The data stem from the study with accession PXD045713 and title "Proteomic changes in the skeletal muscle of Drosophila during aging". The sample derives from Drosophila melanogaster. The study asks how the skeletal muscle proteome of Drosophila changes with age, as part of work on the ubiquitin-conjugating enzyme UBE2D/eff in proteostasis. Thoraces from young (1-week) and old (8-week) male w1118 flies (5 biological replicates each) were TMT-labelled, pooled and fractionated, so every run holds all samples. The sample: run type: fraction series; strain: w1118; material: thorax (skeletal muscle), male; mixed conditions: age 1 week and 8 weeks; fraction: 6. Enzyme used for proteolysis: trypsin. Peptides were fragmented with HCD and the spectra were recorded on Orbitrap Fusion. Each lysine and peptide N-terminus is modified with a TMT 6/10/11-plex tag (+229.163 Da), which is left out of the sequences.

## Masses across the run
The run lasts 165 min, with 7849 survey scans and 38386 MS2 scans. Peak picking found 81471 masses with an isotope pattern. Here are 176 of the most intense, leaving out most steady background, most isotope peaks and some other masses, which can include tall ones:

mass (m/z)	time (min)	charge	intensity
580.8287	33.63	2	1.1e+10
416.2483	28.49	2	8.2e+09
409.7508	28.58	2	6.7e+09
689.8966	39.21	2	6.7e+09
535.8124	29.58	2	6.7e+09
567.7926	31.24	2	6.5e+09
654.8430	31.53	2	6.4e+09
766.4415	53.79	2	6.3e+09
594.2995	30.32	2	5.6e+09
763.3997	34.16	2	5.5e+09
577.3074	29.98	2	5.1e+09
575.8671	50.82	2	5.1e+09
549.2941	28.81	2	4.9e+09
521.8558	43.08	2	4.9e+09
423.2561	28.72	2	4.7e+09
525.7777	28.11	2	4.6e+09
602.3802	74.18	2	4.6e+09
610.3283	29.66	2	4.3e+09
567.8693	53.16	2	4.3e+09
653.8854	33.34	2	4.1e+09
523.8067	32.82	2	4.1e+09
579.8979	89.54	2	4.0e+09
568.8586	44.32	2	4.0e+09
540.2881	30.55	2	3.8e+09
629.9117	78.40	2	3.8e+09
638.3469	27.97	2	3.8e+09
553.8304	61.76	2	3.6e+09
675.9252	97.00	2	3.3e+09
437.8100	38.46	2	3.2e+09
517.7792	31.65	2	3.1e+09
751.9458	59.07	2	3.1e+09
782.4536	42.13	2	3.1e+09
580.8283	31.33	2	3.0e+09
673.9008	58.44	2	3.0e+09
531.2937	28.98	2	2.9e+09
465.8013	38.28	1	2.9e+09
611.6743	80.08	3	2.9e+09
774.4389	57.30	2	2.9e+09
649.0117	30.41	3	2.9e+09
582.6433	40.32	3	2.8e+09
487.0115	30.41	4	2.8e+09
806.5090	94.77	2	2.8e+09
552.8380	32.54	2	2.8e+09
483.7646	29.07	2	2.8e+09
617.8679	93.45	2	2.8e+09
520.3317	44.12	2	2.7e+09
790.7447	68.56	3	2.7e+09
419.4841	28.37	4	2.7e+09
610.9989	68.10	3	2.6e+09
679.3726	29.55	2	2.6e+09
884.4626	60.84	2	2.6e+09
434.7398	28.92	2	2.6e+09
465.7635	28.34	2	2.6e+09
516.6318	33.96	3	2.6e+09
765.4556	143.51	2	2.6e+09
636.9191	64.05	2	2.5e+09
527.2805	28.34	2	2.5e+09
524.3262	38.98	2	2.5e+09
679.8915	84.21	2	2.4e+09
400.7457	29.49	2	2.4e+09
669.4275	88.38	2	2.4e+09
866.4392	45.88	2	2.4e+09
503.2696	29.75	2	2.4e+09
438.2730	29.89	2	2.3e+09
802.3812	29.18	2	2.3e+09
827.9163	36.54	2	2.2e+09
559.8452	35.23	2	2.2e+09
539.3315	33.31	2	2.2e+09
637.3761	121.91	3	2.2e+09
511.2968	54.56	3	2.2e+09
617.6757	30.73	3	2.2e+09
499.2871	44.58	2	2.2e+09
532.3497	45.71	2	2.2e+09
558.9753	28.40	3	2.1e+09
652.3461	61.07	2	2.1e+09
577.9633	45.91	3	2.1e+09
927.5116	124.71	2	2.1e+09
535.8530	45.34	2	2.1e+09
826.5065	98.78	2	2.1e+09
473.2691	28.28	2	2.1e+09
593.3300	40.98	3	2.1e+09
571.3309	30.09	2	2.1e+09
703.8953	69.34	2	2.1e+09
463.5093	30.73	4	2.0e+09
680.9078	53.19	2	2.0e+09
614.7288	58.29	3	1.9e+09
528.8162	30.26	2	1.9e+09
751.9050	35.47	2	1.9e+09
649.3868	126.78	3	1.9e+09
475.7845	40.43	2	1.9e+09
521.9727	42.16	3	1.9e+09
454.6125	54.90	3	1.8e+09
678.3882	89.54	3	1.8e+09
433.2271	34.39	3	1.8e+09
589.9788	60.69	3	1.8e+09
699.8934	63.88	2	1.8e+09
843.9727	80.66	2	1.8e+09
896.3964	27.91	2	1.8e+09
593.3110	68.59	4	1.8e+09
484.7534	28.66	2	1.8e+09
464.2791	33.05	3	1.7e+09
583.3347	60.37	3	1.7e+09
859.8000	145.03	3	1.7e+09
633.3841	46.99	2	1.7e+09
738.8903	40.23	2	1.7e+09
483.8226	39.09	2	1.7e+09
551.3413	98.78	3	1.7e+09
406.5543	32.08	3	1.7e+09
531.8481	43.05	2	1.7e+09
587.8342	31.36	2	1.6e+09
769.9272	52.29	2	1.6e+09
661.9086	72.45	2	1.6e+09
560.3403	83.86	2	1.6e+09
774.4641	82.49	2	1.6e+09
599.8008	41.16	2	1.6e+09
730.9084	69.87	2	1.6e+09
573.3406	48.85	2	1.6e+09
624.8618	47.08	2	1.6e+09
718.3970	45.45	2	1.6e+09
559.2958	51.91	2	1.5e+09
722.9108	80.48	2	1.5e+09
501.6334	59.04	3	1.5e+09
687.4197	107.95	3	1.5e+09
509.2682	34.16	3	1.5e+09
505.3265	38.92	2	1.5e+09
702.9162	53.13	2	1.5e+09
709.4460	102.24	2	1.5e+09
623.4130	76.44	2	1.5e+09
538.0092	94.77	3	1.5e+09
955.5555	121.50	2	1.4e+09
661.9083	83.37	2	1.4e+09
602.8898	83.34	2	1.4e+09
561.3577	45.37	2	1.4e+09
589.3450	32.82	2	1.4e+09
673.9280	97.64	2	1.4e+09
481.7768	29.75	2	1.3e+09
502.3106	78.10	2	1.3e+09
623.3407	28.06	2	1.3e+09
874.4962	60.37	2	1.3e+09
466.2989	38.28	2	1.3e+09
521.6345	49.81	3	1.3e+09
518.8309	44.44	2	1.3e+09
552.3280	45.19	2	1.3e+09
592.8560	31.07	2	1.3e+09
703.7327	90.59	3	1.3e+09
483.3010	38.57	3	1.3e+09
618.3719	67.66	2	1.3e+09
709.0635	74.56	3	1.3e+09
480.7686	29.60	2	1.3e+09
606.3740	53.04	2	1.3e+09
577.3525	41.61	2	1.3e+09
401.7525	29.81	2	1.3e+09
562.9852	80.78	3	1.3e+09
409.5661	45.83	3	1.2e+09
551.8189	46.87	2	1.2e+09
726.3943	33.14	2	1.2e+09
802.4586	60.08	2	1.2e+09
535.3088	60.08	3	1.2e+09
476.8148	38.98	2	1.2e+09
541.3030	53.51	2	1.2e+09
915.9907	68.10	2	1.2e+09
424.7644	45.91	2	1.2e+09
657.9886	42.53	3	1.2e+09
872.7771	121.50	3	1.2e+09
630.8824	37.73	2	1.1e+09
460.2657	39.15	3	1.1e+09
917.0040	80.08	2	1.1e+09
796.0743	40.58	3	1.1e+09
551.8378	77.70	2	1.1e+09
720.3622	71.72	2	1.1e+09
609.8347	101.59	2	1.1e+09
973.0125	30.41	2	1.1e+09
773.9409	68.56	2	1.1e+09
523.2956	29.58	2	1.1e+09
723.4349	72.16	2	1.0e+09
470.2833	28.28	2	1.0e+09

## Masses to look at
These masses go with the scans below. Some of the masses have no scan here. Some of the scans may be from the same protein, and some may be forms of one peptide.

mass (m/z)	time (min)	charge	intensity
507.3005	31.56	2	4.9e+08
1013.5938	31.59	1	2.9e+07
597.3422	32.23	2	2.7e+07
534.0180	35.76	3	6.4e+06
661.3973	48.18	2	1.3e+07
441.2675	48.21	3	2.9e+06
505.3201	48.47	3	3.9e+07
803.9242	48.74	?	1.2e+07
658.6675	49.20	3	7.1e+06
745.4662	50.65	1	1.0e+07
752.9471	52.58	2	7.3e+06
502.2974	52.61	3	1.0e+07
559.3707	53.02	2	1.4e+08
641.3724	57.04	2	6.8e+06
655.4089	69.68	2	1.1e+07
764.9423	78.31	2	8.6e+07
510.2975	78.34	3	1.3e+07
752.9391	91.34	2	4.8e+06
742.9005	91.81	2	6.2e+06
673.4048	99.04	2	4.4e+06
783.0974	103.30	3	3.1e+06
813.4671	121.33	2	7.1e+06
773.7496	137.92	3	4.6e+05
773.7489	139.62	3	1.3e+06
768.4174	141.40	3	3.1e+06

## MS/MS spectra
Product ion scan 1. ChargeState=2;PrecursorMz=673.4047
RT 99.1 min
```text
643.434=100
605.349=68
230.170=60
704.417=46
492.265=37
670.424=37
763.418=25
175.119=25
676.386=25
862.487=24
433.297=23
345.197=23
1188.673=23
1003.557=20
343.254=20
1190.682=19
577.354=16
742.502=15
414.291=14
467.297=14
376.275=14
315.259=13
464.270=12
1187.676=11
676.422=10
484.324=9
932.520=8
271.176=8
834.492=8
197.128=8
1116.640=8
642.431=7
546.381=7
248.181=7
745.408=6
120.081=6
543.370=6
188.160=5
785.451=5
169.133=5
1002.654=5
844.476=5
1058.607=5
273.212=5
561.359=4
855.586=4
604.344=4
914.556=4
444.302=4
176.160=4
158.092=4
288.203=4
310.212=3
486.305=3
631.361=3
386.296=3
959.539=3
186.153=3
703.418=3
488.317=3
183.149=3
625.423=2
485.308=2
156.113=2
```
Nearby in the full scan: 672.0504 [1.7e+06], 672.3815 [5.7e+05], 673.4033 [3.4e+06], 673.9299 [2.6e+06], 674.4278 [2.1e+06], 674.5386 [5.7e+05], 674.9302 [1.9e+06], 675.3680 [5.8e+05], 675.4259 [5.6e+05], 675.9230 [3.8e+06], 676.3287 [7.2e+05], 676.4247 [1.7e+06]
Peak annotations: 175.119 y1 +R | 288.203 y2 +L | 484.324 y4 +PV | 670.424 y6 +SV | 785.451 y7 +D | 932.520 y8 +F | 1003.557 y9 +A | 343.254 b1 +L | 414.291 b2 +A | 561.359 b3 +F | 676.386 b4 +D | 763.418 b5 +S | 862.487 b6 +V | 959.539 b7 +P | 1058.607 b8 +V | 158.092 y1-NH3 | 271.176 y2-NH3 | 467.297 y4-NH3 | 745.408 b5-H2O | 844.476 b6-H2O | 315.259 a1 | 386.296 a2 | 834.492 a6 | 310.212 internal PVL | 120.081 immonium F | 230.170 intact tag
Ranked matches:
1. LAFDSVPVLR | 99%
From: NudC domain-containing protein 1 (HSP20, Q9VYT5)
Apparently also in the isolation window: DFLVPIGK [z=2] - 376.275 y1 | 433.297 y2 | 492.265 b2 | 546.381 y3 | 605.349 b3 | 643.434 y4 | 704.417 b4 | 742.502 y5 | 855.586 y6 | 914.556 b6 | 1002.654 y7

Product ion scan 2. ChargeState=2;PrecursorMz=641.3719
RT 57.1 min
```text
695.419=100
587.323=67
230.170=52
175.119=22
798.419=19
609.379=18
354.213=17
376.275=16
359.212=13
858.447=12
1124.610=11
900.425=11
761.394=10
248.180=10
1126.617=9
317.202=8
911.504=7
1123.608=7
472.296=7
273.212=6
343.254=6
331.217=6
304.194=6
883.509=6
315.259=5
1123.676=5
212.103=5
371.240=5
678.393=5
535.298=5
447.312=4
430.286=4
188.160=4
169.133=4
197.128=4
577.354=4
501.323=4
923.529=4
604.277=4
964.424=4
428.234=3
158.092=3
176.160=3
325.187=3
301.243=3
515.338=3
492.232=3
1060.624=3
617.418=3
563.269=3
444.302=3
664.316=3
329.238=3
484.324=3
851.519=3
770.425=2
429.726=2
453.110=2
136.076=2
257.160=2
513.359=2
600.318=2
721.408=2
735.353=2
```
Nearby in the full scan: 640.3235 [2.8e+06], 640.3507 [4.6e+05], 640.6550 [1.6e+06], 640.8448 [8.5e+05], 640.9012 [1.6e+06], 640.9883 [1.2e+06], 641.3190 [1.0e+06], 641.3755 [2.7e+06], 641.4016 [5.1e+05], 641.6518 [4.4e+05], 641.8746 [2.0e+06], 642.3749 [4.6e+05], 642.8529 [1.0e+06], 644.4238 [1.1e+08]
Peak annotations: 175.119 y1 +R | 371.240 y3 +PV | 484.324 y4 +L | 695.419 y6 +PN | 923.529 y8 +LD | 359.212 b1 +E | 472.296 b2 +L | 587.323 b3 +D | 798.419 b5 +PN | 911.504 b6 +L | 158.092 y1-NH3 | 257.160 y2-NH3 | 354.213 y3-NH3 | 678.393 y6-NH3 | 331.217 a1 | 444.302 a2 | 770.425 a5 | 883.509 a6 | 169.133 internal PV-CO | 197.128 internal PV | 212.103 internal PN | 325.187 internal PNL | 230.170 intact tag
Ranked matches:
1. ELDPNLPVR | 99%
From: glycerol kinase (Dmel\CG8298, Q7JY99)

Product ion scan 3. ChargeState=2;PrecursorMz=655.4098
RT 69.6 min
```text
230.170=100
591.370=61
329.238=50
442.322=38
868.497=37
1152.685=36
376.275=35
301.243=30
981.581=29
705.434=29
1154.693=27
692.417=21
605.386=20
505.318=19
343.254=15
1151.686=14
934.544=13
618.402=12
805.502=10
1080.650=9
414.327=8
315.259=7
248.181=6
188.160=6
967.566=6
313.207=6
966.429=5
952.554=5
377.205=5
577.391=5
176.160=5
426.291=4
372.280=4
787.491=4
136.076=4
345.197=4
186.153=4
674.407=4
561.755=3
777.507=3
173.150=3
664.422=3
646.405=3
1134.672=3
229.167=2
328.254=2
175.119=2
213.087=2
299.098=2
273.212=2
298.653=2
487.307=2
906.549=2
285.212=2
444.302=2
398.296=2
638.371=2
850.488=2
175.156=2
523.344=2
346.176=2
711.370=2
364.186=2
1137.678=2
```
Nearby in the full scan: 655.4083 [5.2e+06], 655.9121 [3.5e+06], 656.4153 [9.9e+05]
Peak annotations: 376.275 y1 +K | 505.318 y2 +E | 618.402 y3 +I | 705.434 y4 +S | 868.497 y5 +Y | 967.566 y6 +V | 343.254 b1 +L | 442.322 b2 +V | 605.386 b3 +Y | 692.417 b4 +S | 805.502 b5 +I | 934.544 b6 +E | 487.307 y2-H2O | 850.488 y5-H2O | 674.407 b4-H2O | 787.491 b5-H2O | 315.259 a1 | 414.327 a2 | 577.391 a3 | 664.422 a4 | 777.507 a5 | 906.549 a6 | 646.405 precursor-H2O²⁺ | 346.176 internal YSI-H2O | 364.186 internal YSI | 136.076 immonium Y | 230.170 intact tag
Ranked matches:
1. LVYSIEK | 55%
2. VIYSLEK | 35%
Different peptides fit this precursor.

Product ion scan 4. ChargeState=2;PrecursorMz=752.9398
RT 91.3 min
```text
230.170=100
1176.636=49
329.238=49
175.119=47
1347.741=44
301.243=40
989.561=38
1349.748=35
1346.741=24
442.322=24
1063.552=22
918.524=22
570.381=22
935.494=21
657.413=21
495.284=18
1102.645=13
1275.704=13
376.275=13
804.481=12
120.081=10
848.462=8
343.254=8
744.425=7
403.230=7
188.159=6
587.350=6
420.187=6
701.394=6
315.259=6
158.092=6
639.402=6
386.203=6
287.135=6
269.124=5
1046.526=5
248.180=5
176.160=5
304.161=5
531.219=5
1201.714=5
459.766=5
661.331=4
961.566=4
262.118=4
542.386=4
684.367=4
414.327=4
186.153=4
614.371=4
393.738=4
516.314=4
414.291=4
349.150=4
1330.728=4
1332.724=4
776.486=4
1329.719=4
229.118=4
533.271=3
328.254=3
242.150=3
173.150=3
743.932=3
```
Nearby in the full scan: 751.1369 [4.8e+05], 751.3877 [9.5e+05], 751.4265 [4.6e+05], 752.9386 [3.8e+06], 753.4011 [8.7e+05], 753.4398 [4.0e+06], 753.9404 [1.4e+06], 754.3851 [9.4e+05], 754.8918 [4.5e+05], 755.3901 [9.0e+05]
Peak annotations: 175.119 y1 +R | 304.161 y2 +E | 403.230 y3 +V | 516.314 y4 +I | 587.350 y5 +A | 701.394 y6 +N | 848.462 y7 +F | 935.494 y8 +S | 1063.552 y9 +Q | 1176.636 y10 +L | 329.238 b1 +V | 442.322 b2 +L | 570.381 b3 +Q | 657.413 b4 +S | 804.481 b5 +F | 918.524 b6 +N | 989.561 b7 +A | 1102.645 b8 +I | 1201.714 b9 +V | 158.092 y1-NH3 | 287.135 y2-NH3 | 386.203 y3-NH3 | 684.367 y6-NH3 | 1046.526 y9-NH3 | 639.402 b4-H2O | 301.243 a1 | 414.327 a2 | 542.386 a3 | 776.486 a5 | 961.566 a7 | 743.932 precursor-H2O²⁺ | 744.425 precursor-NH3²⁺ | 229.118 internal VE | 242.150 internal LQ | 262.118 internal FN | 349.150 internal SFN | 420.187 internal SFNA | 120.081 immonium F | 230.170 intact tag
Ranked matches:
1. VLQSFNAIVER | 99%
From: Eps15 homology domain containing protein-binding protein 1, isoform F (Ehbp1, A4UZL3)

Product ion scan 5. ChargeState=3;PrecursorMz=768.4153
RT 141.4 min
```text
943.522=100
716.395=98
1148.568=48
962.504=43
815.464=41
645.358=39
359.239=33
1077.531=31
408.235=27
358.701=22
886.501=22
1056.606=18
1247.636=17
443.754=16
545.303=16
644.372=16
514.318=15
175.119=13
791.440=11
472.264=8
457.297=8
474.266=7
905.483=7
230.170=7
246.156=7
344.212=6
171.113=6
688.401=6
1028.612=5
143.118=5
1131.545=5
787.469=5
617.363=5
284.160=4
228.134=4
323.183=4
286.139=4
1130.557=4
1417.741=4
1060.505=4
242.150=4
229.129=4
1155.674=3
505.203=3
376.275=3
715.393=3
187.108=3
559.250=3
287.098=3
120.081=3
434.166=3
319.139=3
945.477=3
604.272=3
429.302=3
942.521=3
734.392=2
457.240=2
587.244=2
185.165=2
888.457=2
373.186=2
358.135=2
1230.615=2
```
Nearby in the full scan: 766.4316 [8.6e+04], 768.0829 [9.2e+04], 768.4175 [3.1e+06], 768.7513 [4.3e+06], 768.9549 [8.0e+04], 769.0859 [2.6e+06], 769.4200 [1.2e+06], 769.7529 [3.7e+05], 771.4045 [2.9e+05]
Peak annotations: 175.119 y1 +R | 246.156 y2 +A | 359.239 y3 +I | 474.266 y4 +D | 545.303 y5 +A | 644.372 y6 +V | 791.440 y7 +F | 905.483 y8 +N | 962.504 y9 +G | 1077.531 y10 +D | 1148.568 y11 +A | 1247.636 y12 +V | 1417.741 y14 +GL | 344.212 b1 +N | 457.297 b2 +I | 514.318 b3 +G | 645.358 b4 +M | 716.395 b5 +A | 815.464 b6 +V | 886.501 b7 +A | 943.522 b8 +G | 1056.606 b9 +L | 1155.674 b10 +V | 229.129 y2-NH3 | 457.240 y4-NH3 | 888.457 y8-NH3 | 945.477 y9-NH3 | 1060.505 y10-NH3 | 1130.557 y11-H2O | 1131.545 y11-NH3 | 1230.615 y12-NH3 | 429.302 a2 | 617.363 a4 | 688.401 a5 | 787.469 a6 | 1028.612 a9 | 143.118 internal IG-CO | 171.113 internal IG | 228.134 internal VAG | 242.150 internal AVA | 286.139 internal VAD | 287.098 internal DGN | 319.139 internal GNF | 358.135 internal ADGN | 434.166 internal DGNF | 120.081 immonium F | 230.170 intact tag
Ranked matches:
1. NIGMAVAGLVADGNFVADIAR | 99%
From: Proteasome subunit alpha type-3 (Prosalpha7, Q9V5C6)

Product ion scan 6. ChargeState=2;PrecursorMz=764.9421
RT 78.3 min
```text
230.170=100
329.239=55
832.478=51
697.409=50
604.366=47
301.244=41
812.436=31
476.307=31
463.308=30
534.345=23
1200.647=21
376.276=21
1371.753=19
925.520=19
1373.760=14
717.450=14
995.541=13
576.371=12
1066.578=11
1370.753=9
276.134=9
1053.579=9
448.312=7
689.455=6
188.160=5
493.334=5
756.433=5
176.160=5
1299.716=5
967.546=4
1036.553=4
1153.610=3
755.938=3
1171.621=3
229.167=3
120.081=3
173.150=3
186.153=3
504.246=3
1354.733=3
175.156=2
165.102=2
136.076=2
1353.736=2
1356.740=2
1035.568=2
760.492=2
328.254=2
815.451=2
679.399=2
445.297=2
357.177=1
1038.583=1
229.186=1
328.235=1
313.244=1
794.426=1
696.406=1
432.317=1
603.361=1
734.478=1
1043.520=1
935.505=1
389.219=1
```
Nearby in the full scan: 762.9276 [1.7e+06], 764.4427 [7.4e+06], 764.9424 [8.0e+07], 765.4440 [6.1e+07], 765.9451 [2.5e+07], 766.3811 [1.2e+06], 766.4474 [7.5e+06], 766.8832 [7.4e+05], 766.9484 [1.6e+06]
Peak annotations: 376.276 y1 +K | 463.308 y2 +S | 534.345 y3 +A | 697.409 y4 +Y | 812.436 y5 +D | 925.520 y6 +I | 1053.579 y7 +Q | 1200.647 y8 +F | 329.239 b1 +V | 476.307 b2 +F | 604.366 b3 +Q | 717.450 b4 +I | 832.478 b5 +D | 995.541 b6 +Y | 1066.578 b7 +A | 1153.610 b8 +S | 445.297 y2-H2O | 679.399 y4-H2O | 794.426 y5-H2O | 1035.568 y7-H2O | 1036.553 y7-NH3 | 815.451 b5-NH3 | 301.244 a1 | 448.312 a2 | 576.371 a3 | 689.455 a4 | 967.546 a6 | 1038.583 a7 | 755.938 precursor-H2O²⁺ | 756.433 precursor-NH3²⁺ | 276.134 internal FQ | 357.177 internal QID | 389.219 internal FQI | 504.246 internal FQID | 120.081 immonium F | 136.076 immonium Y | 230.170 intact tag
Ranked matches:
1. VFQIDYASK | 99%
From: Proteasome subunit alpha type-3 (Prosalpha7, Q9V5C6)

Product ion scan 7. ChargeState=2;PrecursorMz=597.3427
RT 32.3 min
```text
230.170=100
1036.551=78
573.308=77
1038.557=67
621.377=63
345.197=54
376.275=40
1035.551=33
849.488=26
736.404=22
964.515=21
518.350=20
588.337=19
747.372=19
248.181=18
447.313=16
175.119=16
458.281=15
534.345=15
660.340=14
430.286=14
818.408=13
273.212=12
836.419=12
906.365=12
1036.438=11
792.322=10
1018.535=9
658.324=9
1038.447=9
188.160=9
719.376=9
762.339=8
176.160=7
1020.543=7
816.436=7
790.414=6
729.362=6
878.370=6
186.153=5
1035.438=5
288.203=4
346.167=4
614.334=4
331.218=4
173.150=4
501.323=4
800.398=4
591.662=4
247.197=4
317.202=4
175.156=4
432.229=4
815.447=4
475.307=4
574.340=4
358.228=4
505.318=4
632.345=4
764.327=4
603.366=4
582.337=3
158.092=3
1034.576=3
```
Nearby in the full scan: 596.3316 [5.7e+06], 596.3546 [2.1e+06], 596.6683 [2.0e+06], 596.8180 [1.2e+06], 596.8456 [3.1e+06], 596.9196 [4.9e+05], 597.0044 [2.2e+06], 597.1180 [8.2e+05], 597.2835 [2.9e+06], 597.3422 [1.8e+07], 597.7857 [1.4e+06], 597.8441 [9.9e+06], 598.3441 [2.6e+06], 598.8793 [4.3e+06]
Peak annotations: 376.275 y1 +K | 447.313 y2 +A | 534.345 y3 +S | 621.377 y4 +S | 736.404 y5 +D | 849.488 y6 +L | 345.197 b1 +D | 458.281 b2 +L | 573.308 b3 +D | 660.340 b4 +S | 747.372 b5 +S | 818.408 b6 +A | 603.366 y4-H2O | 719.376 y5-NH3 | 729.362 b5-H2O | 800.398 b6-H2O | 317.202 a1 | 430.286 a2 | 632.345 a4 | 790.414 a6 | 588.337 precursor-H2O²⁺ | 230.170 intact tag
Ranked matches:
1. DLDSSAK | 99%
From: GM12308p (CG32549-RA, D0IQG9)

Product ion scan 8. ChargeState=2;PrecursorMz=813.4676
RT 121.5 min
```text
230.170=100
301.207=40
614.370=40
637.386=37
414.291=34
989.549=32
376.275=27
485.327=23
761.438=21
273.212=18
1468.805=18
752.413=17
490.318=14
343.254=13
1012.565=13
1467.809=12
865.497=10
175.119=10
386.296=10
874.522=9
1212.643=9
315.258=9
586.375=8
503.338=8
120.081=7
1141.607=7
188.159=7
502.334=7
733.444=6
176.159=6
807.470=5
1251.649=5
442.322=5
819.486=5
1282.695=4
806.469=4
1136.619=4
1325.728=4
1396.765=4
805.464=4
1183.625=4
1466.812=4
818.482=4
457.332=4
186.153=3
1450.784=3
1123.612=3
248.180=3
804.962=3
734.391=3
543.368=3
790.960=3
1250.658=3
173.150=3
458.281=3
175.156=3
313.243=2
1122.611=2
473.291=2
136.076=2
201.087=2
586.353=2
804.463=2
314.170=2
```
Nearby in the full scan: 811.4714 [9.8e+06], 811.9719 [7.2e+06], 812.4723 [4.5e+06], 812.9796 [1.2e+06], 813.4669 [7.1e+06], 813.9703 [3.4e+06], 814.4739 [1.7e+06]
Peak annotations: 376.275 y1 +K | 490.318 y2 +N | 637.386 y3 +F | 752.413 y4 +D | 865.497 y5 +L | 1012.565 y6 +F | 1141.607 y7 +E | 1212.643 y8 +A | 1325.728 y9 +L | 301.207 b1 +A | 414.291 b2 +L | 485.327 b3 +A | 614.370 b4 +E | 761.438 b5 +F | 874.522 b6 +L | 989.549 b7 +D | 1136.619 b8 +F | 1250.658 b9 +N | 473.291 y2-NH3 | 273.212 a1 | 386.296 a2 | 457.332 a3 | 586.375 a4 | 733.444 a5 | 804.463 precursor-H2O²⁺ | 804.962 precursor-NH3²⁺ | 201.087 internal AE | 314.170 internal LAE | 120.081 immonium F | 230.170 intact tag | 805.464 precursor-NH3²⁺ 13C
Ranked matches:
1. ALAEFLDFNK | 99%
From: SD03973p (Dmel\CG11807, Q7K490)

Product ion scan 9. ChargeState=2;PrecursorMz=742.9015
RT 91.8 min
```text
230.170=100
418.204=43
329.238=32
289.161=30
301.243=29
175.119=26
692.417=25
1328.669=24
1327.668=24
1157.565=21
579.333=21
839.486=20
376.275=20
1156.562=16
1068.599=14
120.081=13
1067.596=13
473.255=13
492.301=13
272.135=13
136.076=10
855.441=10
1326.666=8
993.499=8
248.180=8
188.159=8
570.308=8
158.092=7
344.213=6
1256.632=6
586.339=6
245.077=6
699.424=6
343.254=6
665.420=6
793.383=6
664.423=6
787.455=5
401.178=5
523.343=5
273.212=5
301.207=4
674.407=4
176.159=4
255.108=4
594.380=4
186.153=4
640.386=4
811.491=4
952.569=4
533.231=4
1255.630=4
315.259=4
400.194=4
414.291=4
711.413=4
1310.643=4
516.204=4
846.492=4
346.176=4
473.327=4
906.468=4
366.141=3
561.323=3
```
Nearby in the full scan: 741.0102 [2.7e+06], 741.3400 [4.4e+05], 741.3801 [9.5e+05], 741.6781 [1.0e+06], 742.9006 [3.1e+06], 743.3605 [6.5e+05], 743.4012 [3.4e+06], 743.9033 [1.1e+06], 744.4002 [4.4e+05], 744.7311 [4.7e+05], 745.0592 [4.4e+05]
Peak annotations: 175.119 y1 +R | 289.161 y2 +N | 418.204 y3 +E | 533.231 y4 +D | 793.383 y6 +FL | 906.468 y7 +L | 993.499 y8 +S | 1156.562 y9 +Y | 329.238 b1 +V | 492.301 b2 +Y | 579.333 b3 +S | 692.417 b4 +L | 839.486 b5 +F | 952.569 b6 +L | 1067.596 b7 +D | 158.092 y1-NH3 | 272.135 y2-NH3 | 400.194 y3-H2O | 401.178 y3-NH3 | 516.204 y4-NH3 | 561.323 b3-H2O | 674.407 b4-H2O | 301.243 a1 | 664.423 a4 | 811.491 a5 | 245.077 internal DE | 120.081 immonium F | 136.076 immonium Y | 230.170 intact tag | 1068.599 b7 13C | 1157.565 y9 13C
Ranked matches:
1. VYSLFLDENR | 99%
From: RuvB-like helicase 2 (rept, Q9V3K3)

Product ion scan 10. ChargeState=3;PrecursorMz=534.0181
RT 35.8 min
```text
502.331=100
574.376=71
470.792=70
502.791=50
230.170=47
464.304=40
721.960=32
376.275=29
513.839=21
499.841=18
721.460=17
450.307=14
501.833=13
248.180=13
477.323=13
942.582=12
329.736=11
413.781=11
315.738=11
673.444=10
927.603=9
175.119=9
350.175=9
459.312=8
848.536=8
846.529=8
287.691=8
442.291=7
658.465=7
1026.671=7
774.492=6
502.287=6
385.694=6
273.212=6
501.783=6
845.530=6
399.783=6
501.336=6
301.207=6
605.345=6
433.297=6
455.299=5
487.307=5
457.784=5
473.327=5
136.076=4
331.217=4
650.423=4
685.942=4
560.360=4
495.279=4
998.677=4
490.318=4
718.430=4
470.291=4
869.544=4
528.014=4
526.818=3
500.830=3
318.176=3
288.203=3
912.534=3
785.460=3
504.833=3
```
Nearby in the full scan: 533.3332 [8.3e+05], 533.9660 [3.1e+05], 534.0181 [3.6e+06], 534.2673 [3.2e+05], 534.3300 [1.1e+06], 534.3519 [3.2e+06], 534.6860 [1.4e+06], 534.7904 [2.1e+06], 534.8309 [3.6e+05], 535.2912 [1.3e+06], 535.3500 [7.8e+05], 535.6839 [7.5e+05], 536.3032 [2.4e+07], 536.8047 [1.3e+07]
Peak annotations: 376.275 y1 +K | 477.323 y2 +T | 574.376 y3 +P | 287.691 y3²⁺ | 673.444 y4 +V | 774.492 y5 +T | 845.530 y6 +A | 942.582 y7 +P | 650.423 y8²⁺ +K | 301.207 b1 +A | 658.465 b2 +K | 329.736 b2²⁺ | 413.781 b4²⁺ +PA | 927.603 b5 +T | 464.304 b5²⁺ | 1026.671 b6 +V | 513.839 b6²⁺ | 459.312 y2-H2O | 455.299 b5-H2O²⁺ | 504.833 b6-H2O²⁺ | 273.212 a1 | 998.677 a6 | 528.014 precursor-H2O³⁺ | 230.170 intact tag
Ranked matches:
1. AKPATVPTK | 99%
From: Syntaxin-18 (Syx18, Q9VC58)

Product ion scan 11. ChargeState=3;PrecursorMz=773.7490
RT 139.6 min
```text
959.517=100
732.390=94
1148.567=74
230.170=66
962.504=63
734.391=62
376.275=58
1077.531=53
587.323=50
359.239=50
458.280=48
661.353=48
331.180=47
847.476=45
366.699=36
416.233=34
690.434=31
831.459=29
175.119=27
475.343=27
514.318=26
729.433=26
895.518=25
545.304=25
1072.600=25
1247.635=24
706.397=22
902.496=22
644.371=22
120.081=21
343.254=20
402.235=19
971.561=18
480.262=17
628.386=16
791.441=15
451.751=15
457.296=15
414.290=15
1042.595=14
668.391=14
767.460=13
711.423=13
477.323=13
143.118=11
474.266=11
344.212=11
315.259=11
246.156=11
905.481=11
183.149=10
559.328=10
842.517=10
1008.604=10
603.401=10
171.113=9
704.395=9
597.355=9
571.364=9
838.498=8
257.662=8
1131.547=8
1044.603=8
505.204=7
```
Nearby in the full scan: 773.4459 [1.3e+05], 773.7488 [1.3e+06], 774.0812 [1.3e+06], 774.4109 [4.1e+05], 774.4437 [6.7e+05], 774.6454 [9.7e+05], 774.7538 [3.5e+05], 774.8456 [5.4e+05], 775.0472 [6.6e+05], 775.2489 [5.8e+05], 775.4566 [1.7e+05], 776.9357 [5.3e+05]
Relative to scan 5, this peptide measures about 16.00 Da heavier. Recurring here: that scan's y5, y6, y7, y8, y9, y10, y11 and y12. Shifted by that mass: that scan's b4 to 661.353, b5 to 732.390, b6 to 831.459, b7 to 902.496, b8 to 959.517.
Peak annotations: 175.119 y1 +R | 246.156 y2 +A | 359.239 y3 +I | 474.266 y4 +D | 545.304 y5 +A | 644.371 y6 +V | 791.441 y7 +F | 905.481 y8 +N | 962.504 y9 +G | 1077.531 y10 +D | 1148.567 y11 +A | 1247.635 y12 +V | 344.212 b1 +N | 457.296 b2 +I | 514.318 b3 +G | 661.353 b4 +M[+15.9949] | 732.390 b5 +A | 831.459 b6 +V | 902.496 b7 +A | 959.517 b8 +G | 1072.600 b9 +L | 1131.547 y11-NH3 | 597.355 b4-CH4SO | 668.391 b5-CH4SO | 767.460 b6-CH4SO | 838.498 b7-CH4SO | 895.518 b8-CH4SO | 1008.604 b9-CH4SO | 704.395 a5 | 1044.603 a9 | 143.118 internal IG-CO | 171.113 internal IG | 120.081 immonium F | 230.170 intact tag
Ranked matches:
1. NIGM[+15.9949]AVAGLVADGNFVADIAR | 99%
From: Proteasome subunit alpha type-3 (Prosalpha7, Q9V5C6)

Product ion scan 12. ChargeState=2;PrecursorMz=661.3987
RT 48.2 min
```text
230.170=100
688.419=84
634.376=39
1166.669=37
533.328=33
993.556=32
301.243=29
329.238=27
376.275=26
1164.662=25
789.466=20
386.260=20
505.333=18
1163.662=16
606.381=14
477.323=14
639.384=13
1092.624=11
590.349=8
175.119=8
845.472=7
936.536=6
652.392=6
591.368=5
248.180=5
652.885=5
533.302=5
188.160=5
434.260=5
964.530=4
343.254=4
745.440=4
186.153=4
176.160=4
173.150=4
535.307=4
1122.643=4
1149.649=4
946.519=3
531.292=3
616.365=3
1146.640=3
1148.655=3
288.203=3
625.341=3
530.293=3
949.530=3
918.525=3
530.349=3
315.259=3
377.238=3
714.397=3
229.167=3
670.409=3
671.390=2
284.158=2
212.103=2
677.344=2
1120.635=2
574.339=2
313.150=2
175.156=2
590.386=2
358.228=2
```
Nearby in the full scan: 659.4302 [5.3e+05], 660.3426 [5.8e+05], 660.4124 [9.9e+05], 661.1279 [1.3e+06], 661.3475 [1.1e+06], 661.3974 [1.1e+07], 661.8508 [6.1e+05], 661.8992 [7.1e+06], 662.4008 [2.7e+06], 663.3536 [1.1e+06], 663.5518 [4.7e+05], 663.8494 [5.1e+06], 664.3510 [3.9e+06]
Peak annotations: 376.275 y1 +K | 477.323 y2 +T | 591.368 y3 +N | 688.419 y4 +P | 789.466 y5 +T | 936.536 y6 +F | 993.556 y7 +G | 329.238 b1 +V | 386.260 b2 +G | 533.328 b3 +F | 634.376 b4 +T | 845.472 b6 +PN | 946.519 b7 +T | 574.339 y3-NH3 | 670.409 y4-H2O | 671.390 y4-NH3 | 918.525 y6-H2O | 616.365 b4-H2O | 301.243 a1 | 505.333 a3 | 606.381 a4 | 652.392 precursor-H2O²⁺ | 652.885 precursor-NH3²⁺ | 212.103 internal PN | 313.150 internal TPN | 230.170 intact tag
Ranked matches:
1. VGFTPNTK | 99%
From: Ubiquinol-cytochrome c reductase complex assembly factor 1 (Uqcc1, Q9VRZ7)

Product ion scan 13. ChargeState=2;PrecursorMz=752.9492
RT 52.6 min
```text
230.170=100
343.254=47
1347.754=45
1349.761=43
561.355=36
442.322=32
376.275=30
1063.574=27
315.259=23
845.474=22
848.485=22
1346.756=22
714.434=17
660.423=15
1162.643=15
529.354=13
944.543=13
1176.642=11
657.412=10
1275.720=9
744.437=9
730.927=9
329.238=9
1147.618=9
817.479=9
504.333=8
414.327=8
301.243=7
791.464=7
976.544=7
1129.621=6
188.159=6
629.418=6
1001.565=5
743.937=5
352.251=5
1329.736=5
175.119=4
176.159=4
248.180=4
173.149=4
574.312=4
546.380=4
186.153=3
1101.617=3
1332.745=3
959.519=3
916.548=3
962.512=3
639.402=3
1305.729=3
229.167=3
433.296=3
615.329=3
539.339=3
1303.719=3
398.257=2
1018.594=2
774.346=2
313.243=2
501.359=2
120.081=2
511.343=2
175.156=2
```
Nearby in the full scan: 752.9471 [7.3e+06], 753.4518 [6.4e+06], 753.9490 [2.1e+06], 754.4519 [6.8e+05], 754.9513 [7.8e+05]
Peak annotations: 376.275 y1 +K | 504.333 y2 +Q | 561.355 y3 +G | 660.423 y4 +V | 791.464 y5 +M | 848.485 y6 +G | 976.544 y7 +Q | 1063.574 y8 +S | 1162.643 y9 +V | 343.254 b1 +L | 442.322 b2 +V | 529.354 b3 +S | 657.412 b4 +Q | 714.434 b5 +G | 845.474 b6 +M | 944.543 b7 +V | 1001.565 b8 +G | 1129.621 b9 +Q | 959.519 y7-NH3 | 511.343 b3-H2O | 639.402 b4-H2O | 315.259 a1 | 414.327 a2 | 501.359 a3 | 629.418 a4 | 817.479 a6 | 916.548 a7 | 743.937 precursor-H2O²⁺ | 744.437 precursor-NH3²⁺ | 230.170 intact tag
Ranked matches:
1. LVSQGMVGQK | 99%
From: RuvB-like helicase 2 (rept, Q9V3K3)

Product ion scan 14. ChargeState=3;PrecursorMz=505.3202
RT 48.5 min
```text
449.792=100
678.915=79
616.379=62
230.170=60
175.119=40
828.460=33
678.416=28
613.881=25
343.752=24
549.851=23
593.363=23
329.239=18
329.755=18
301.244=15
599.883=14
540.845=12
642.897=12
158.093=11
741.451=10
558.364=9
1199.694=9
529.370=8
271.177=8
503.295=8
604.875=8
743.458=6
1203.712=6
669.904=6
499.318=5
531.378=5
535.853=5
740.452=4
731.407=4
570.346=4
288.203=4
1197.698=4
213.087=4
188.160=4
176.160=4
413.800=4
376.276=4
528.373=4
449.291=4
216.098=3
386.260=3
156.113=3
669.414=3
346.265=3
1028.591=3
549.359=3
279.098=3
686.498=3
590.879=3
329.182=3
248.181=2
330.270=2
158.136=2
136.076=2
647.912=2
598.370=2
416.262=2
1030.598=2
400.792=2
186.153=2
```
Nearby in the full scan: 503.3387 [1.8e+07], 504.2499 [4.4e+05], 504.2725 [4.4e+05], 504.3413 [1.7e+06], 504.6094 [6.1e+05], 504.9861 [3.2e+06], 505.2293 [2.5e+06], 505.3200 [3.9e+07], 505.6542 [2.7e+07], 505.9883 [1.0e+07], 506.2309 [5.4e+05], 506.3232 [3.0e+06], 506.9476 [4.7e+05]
Peak annotations: 175.119 y1 +R | 288.203 y2 +L | 416.262 y3 +Q | 503.295 y4 +S | 616.379 y5 +I | 731.407 y6 +D | 828.460 y7 +P | 593.363 y8²⁺ +K | 329.239 b1 +V | 686.498 b2 +K | 343.752 b2²⁺ | 449.792 b4²⁺ +PD | 549.851 b6²⁺ +IS | 613.881 b7²⁺ +Q | 158.093 y1-NH3 | 271.177 y2-NH3 | 598.370 y5-H2O | 540.845 b6-H2O²⁺ | 604.875 b7-H2O²⁺ | 301.244 a1 | 499.318 precursor-H2O³⁺ | 213.087 internal PD | 216.098 internal SQ | 329.182 internal ISQ | 570.346 internal KPD | 230.170 intact tag
Ranked matches:
1. VKPDISQLR | 99%
From: GM12308p (CG32549-RA, D0IQG9)

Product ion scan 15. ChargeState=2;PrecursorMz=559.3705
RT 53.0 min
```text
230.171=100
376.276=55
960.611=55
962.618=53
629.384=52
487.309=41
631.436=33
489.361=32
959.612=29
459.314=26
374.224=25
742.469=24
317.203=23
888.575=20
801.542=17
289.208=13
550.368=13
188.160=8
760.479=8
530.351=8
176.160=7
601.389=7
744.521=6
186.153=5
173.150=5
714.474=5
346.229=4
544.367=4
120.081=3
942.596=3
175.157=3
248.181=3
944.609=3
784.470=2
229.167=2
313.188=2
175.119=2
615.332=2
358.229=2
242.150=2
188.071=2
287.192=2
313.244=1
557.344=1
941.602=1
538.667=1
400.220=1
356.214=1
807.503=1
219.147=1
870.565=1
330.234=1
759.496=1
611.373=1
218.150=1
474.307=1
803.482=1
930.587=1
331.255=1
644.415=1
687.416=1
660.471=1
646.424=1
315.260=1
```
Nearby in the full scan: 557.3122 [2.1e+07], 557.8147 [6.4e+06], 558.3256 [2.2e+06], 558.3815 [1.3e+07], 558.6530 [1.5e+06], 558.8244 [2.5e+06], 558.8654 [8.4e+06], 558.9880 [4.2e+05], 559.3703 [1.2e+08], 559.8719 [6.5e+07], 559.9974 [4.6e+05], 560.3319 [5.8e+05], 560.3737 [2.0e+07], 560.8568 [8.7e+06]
Peak annotations: 376.276 y1 +K | 489.361 y2 +L | 631.436 y4 +AA | 744.521 y5 +L | 801.542 y6 +G | 317.203 b1 +S | 374.224 b2 +G | 487.309 b3 +L | 629.384 b5 +AA | 742.469 b6 +L | 356.214 b2-H2O | 611.373 b5-H2O | 289.208 a1 | 346.229 a2 | 459.314 a3 | 601.389 a5 | 714.474 a6 | 550.368 precursor-H2O²⁺ | 242.150 internal GLA | 313.188 internal GLAA | 230.171 intact tag
Ranked matches:
1. SGLAALK | 90%
From: Dolichyl-diphosphooligosaccharide--protein glycosyltransferase subunit 1 (CG33303-RA, R9S0M5)

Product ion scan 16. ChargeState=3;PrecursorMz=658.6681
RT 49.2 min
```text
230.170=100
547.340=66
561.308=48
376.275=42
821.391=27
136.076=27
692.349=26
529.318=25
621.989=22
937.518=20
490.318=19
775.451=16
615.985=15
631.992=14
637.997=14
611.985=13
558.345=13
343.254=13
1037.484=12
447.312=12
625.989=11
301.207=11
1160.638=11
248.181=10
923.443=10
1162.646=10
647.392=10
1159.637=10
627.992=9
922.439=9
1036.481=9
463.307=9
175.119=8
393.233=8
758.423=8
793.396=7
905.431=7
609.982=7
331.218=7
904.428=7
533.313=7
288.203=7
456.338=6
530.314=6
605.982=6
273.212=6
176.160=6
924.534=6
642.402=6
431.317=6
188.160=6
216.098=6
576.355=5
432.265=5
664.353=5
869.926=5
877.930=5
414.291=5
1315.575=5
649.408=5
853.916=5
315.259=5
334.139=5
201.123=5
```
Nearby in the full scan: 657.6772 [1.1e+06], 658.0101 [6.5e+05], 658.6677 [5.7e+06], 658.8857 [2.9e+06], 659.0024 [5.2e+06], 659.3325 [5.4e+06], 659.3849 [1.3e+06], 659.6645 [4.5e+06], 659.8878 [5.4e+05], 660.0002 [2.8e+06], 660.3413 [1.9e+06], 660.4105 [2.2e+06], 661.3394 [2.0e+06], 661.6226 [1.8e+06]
Peak annotations: 376.275 y1 +K | 490.318 y2 +N | 547.340 y3 +G | 775.451 y5 +DL | 331.218 b1 +T | 432.265 b2 +T | 561.308 b3 +E | 692.349 b4 +M | 821.391 b5 +E | 922.439 b6 +T | 1036.481 b7 +N | 530.314 y3-NH3 | 758.423 y5-NH3 | 904.428 b6-H2O | 533.313 a3 | 664.353 a4 | 793.396 a5 | 136.076 immonium Y | 230.170 intact tag | 905.431 b6-H2O 13C | 923.443 b6 13C
Ranked matches:
1. TTEMETNYDLGNK | 99%
From: RuvB-like helicase 2 (rept, Q9V3K3)

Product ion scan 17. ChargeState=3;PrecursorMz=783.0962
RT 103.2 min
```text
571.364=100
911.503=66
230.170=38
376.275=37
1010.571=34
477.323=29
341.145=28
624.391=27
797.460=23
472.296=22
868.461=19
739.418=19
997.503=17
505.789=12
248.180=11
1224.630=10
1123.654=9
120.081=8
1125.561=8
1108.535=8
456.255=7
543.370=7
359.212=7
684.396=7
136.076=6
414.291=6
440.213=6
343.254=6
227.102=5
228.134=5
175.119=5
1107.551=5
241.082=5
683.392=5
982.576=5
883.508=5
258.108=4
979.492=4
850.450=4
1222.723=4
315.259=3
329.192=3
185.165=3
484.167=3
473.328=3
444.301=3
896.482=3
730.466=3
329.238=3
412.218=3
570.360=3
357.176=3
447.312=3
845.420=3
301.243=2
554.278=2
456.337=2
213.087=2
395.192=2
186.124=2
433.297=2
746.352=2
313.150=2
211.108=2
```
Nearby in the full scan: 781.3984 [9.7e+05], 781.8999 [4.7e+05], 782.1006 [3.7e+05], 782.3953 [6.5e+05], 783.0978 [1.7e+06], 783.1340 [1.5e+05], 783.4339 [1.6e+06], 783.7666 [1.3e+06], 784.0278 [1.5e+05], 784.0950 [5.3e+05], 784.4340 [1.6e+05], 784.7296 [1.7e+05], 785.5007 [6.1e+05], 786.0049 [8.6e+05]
Peak annotations: 376.275 y1 +K | 477.323 y2 +T | 624.391 y3 +F | 739.418 y4 +D | 868.461 y5 +E | 997.503 y6 +E | 1125.561 y7 +Q | 1224.630 y8 +V | 359.212 b1 +E | 472.296 b2 +L | 571.364 b3 +V | 797.460 b5 +PE | 911.503 b6 +N | 1010.571 b7 +V | 1123.654 b8 +I | 1222.723 b9 +V | 850.450 y5-H2O | 979.492 y6-H2O | 1107.551 y7-H2O | 1108.535 y7-NH3 | 554.278 y7-H2O²⁺ | 444.301 a2 | 543.370 a3 | 883.508 a6 | 982.576 a7 | 227.102 internal PE | 228.134 internal VQ | 258.108 internal QE | 341.145 internal PEN | 357.176 internal VQE | 440.213 internal VPEN | 120.081 immonium F | 230.170 intact tag
Ranked matches:
1. ELVPENVIVQEEDFTK | 99%
From: Peroxisomal ATPase PEX6 (Pex6, A1Z8D1)

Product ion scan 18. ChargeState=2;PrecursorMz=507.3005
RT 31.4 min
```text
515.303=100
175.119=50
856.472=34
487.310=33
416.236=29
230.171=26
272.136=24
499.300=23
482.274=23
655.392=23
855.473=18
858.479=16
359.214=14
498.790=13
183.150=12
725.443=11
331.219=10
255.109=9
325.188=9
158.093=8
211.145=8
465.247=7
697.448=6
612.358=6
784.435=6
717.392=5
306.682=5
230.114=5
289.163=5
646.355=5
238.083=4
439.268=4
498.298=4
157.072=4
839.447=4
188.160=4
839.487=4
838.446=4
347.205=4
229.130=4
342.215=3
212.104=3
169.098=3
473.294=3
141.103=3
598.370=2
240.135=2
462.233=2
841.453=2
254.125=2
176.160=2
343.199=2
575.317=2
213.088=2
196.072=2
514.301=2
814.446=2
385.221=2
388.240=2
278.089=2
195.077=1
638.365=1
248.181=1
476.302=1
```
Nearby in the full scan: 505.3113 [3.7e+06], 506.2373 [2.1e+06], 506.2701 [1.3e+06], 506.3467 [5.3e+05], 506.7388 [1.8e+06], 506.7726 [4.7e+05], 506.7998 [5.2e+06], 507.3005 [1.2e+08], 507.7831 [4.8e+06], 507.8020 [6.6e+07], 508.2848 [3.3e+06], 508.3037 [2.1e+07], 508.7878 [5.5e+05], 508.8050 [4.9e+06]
Peak annotations: 175.119 y1 +R | 289.163 y2 +N | 499.300 y4 +PI | 598.370 y5 +V | 655.392 y6 +G | 359.214 b1 +E | 416.236 b2 +G | 515.303 b3 +V | 612.358 b4 +P | 725.443 b5 +I | 839.487 b6 +N | 158.093 y1-NH3 | 272.136 y2-NH3 | 385.221 y3-NH3 | 482.274 y4-NH3 | 638.365 y6-NH3 | 331.219 a1 | 388.240 a2 | 487.310 a3 | 697.448 a5 | 498.298 precursor-H2O²⁺ | 498.790 precursor-NH3²⁺ | 183.150 internal PI-CO | 211.145 internal PI | 325.188 internal PIN | 230.171 intact tag
Ranked matches:
1. EGVPINR | 99%
From: Glutathione peroxidase (CG12013, Q86NS7)

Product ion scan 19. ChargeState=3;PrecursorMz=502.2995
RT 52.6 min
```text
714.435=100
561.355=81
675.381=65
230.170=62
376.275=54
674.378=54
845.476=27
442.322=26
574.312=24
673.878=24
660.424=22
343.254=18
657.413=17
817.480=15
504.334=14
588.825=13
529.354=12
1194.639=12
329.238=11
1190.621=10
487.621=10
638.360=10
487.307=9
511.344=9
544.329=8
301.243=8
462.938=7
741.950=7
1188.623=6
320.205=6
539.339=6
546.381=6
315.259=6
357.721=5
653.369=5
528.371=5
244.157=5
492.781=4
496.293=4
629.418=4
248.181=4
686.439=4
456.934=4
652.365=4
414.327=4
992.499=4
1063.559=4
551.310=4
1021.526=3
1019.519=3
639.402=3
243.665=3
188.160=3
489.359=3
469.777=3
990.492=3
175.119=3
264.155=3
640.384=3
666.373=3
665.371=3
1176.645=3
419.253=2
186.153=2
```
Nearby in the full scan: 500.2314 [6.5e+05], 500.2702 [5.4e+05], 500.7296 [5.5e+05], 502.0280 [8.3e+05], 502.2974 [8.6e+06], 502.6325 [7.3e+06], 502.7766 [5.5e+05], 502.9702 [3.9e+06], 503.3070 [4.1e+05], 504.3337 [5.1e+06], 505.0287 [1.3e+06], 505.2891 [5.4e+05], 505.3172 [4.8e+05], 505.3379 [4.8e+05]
The same neutral mass as scan 13, in a different charge state and at about the same time. Recurring here: that scan's b3, b4, b5, b6, y1, y2, y3 and y4.
Peak annotations: 376.275 y1 +K | 504.334 y2 +Q | 561.355 y3 +G | 660.424 y4 +V | 343.254 b1 +L | 442.322 b2 +V | 529.354 b3 +S | 657.413 b4 +Q | 714.435 b5 +G | 845.476 b6 +M | 487.307 y2-NH3 | 244.157 y2-NH3²⁺ | 544.329 y3-NH3 | 511.344 b3-H2O | 639.402 b4-H2O | 640.384 b4-NH3 | 315.259 a1 | 414.327 a2 | 629.418 a4 | 686.439 a5 | 817.480 a6 | 496.293 precursor-H2O³⁺ | 230.170 intact tag
Ranked matches:
1. LVSQGMVGQK | 90%
From: RuvB-like helicase 2 (rept, Q9V3K3)

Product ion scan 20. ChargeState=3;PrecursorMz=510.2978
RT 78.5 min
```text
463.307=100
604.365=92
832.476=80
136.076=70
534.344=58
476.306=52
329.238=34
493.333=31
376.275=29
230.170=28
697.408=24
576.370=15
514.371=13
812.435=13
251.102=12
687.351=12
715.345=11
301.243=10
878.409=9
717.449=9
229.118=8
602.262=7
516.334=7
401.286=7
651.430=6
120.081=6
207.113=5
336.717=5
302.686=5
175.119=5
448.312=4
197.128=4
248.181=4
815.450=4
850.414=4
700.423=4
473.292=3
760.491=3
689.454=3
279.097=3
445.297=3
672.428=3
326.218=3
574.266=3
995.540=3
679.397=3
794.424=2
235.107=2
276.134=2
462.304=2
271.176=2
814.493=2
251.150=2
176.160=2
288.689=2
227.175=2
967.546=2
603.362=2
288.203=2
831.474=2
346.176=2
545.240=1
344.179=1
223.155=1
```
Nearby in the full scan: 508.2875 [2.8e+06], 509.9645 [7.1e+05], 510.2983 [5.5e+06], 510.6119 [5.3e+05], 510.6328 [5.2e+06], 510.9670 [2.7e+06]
Same neutral mass as scan 6, in a different charge state and at about the same time. The peaks in common include scan 6's b4, b5, b6, y1, y2, y3, y4 and y5.
Peak annotations: 376.275 y1 +K | 463.307 y2 +S | 534.344 y3 +A | 697.408 y4 +Y | 812.435 y5 +D | 329.238 b1 +V | 476.306 b2 +F | 604.365 b3 +Q | 717.449 b4 +I | 832.476 b5 +D | 995.540 b6 +Y | 445.297 y2-H2O | 516.334 y3-H2O | 679.397 y4-H2O | 794.424 y5-H2O | 700.423 b4-NH3 | 815.450 b5-NH3 | 301.243 a1 | 448.312 a2 | 576.370 a3 | 689.454 a4 | 967.546 a6 | 207.113 internal YA-CO | 229.118 internal ID | 235.107 internal YA | 251.102 internal DY-CO | 276.134 internal FQ | 279.097 internal DY | 120.081 immonium F | 136.076 immonium Y | 230.170 intact tag
Ranked matches:
1. VFQIDYASK | 99%
From: Proteasome subunit alpha type-3 (Prosalpha7, Q9V5C6)

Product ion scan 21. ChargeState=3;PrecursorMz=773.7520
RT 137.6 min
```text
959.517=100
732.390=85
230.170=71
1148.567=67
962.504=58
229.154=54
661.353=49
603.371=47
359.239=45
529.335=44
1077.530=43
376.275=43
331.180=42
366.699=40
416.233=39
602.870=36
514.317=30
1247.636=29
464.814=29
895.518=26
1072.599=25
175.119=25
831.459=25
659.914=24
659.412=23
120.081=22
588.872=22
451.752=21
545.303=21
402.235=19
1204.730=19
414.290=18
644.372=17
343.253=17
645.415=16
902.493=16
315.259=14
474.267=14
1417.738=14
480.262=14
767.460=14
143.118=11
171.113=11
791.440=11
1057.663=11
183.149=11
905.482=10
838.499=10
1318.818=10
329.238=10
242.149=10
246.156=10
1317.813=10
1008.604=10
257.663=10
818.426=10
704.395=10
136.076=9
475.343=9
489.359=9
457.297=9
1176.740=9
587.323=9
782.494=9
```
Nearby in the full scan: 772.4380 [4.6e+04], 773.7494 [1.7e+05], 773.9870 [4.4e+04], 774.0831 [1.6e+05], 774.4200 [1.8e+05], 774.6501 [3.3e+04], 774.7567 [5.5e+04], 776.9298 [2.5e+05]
The same precursor as scan 11, but 2 min earlier. Shared peaks include scan 11's y5, y6, y7, y8, y9, y10, y11 and y12.
Peak annotations: 175.119 y1 +R | 246.156 y2 +A | 359.239 y3 +I | 474.267 y4 +D | 545.303 y5 +A | 644.372 y6 +V | 791.440 y7 +F | 905.482 y8 +N | 962.504 y9 +G | 1077.530 y10 +D | 1148.567 y11 +A | 1247.636 y12 +V | 1417.738 y14 +GL | 457.297 b2 +NI | 514.317 b3 +G | 661.353 b4 +M[+15.9949] | 732.390 b5 +A | 831.459 b6 +V | 902.493 b7 +A | 959.517 b8 +G | 1072.599 b9 +L | 767.460 b6-CH4SO | 838.499 b7-CH4SO | 895.518 b8-CH4SO | 1008.604 b9-CH4SO | 704.395 a5 | 143.118 internal IG-CO | 171.113 internal IG | 242.149 internal AVA | 120.081 immonium F | 230.170 intact tag
Ranked matches:
1. NIGM[+15.9949]AVAGLVADGNFVADIAR | 99%
From: Proteasome subunit alpha type-3 (Prosalpha7, Q9V5C6)

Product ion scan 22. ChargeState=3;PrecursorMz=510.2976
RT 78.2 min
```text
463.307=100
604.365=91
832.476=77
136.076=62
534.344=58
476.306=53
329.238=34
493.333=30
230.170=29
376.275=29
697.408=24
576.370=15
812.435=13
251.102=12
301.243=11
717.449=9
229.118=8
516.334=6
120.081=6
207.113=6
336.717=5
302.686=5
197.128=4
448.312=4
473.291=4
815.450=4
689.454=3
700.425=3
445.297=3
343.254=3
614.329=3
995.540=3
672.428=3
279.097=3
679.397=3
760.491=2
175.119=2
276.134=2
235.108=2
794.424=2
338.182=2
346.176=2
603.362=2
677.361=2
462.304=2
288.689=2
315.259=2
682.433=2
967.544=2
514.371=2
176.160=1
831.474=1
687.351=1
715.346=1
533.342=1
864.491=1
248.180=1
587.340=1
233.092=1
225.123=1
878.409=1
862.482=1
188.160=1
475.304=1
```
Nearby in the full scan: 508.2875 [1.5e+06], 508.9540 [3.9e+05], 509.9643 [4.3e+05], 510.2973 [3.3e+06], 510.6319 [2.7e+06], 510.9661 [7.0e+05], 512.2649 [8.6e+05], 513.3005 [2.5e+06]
Same precursor as scan 20 and at about the same time. Recurring here: scan 20's b4, b5, b6, y1, y2, y3, y4 and y5.
Peak annotations: 376.275 y1 +K | 463.307 y2 +S | 534.344 y3 +A | 697.408 y4 +Y | 812.435 y5 +D | 329.238 b1 +V | 476.306 b2 +F | 604.365 b3 +Q | 717.449 b4 +I | 832.476 b5 +D | 995.540 b6 +Y | 445.297 y2-H2O | 516.334 y3-H2O | 679.397 y4-H2O | 794.424 y5-H2O | 587.340 b3-NH3 | 700.425 b4-NH3 | 815.450 b5-NH3 | 301.243 a1 | 448.312 a2 | 576.370 a3 | 689.454 a4 | 967.544 a6 | 207.113 internal YA-CO | 229.118 internal ID | 235.108 internal YA | 251.102 internal DY-CO | 276.134 internal FQ | 279.097 internal DY | 120.081 immonium F | 136.076 immonium Y | 230.170 intact tag
Ranked matches:
1. VFQIDYASK | 99%
From: Proteasome subunit alpha type-3 (Prosalpha7, Q9V5C6)

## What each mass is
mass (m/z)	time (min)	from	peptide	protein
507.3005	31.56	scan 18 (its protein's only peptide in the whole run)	EGVPINR	Glutathione peroxidase (Q86NS7) (rests on one peptide)
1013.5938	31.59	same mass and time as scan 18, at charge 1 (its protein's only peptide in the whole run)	EGVPINR	Glutathione peroxidase (Q86NS7) (rests on one peptide)
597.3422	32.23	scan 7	DLDSSAK	GM12308p (D0IQG9)
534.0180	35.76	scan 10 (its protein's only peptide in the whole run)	AKPATVPTK	Syx18 (rests on one peptide)
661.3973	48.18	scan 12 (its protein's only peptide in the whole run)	VGFTPNTK	Uqcc1 (rests on one peptide)
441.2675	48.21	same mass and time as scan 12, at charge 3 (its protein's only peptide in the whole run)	VGFTPNTK	Uqcc1 (rests on one peptide)
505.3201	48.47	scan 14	VKPDISQLR	GM12308p (D0IQG9)
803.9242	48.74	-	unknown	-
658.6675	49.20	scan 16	TTEMETNYDLGNK	rept
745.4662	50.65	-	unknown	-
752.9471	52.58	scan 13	LVSQGMVGQK	rept
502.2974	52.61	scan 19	LVSQGMVGQK	rept
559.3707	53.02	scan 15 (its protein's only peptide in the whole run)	SGLAALK	Dolichyl-diphosphooligosaccharide--protein glycosyltransferase subunit 1 (R9S0M5) (rests on one peptide)
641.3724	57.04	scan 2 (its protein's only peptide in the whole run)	ELDPNLPVR	glycerol kinase (Q7JY99) (rests on one peptide)
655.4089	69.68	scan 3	LVYSIEK (uncertain)	-
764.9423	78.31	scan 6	VFQIDYASK	Prosalpha7
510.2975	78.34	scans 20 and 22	VFQIDYASK	Prosalpha7
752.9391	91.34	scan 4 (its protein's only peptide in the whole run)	VLQSFNAIVER	Ehbp1 (rests on one peptide)
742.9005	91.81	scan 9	VYSLFLDENR	rept
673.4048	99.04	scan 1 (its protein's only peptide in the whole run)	LAFDSVPVLR	HSP20 (rests on one peptide)
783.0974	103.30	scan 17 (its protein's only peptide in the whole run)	ELVPENVIVQEEDFTK	Pex6 (rests on one peptide)
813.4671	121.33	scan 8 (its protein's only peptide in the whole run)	ALAEFLDFNK	SD03973p (Q7K490) (rests on one peptide)
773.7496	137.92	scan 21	NIGM[+15.9949]AVAGLVADGNFVADIAR	Prosalpha7
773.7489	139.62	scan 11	NIGM[+15.9949]AVAGLVADGNFVADIAR	Prosalpha7
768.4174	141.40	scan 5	NIGMAVAGLVADGNFVADIAR	Prosalpha7

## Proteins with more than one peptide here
- Scans 5, 6, 11, 20, 21 and 22: 2 peptides of Proteasome subunit alpha type-3 (Prosalpha7, Q9V5C6). These scans cover residues 21-29 and 73-93 of its 253 residues.
- Scans 7 and 14: 2 peptides of GM12308p (CG32549-RA, D0IQG9). These scans cover residues 533-548 of its 715 residues.
- Scans 9, 13, 16 and 19: 3 peptides of RuvB-like helicase 2 (rept, Q9V3K3). These scans cover residues 37-46, 161-173 and 425-434 of its 481 residues.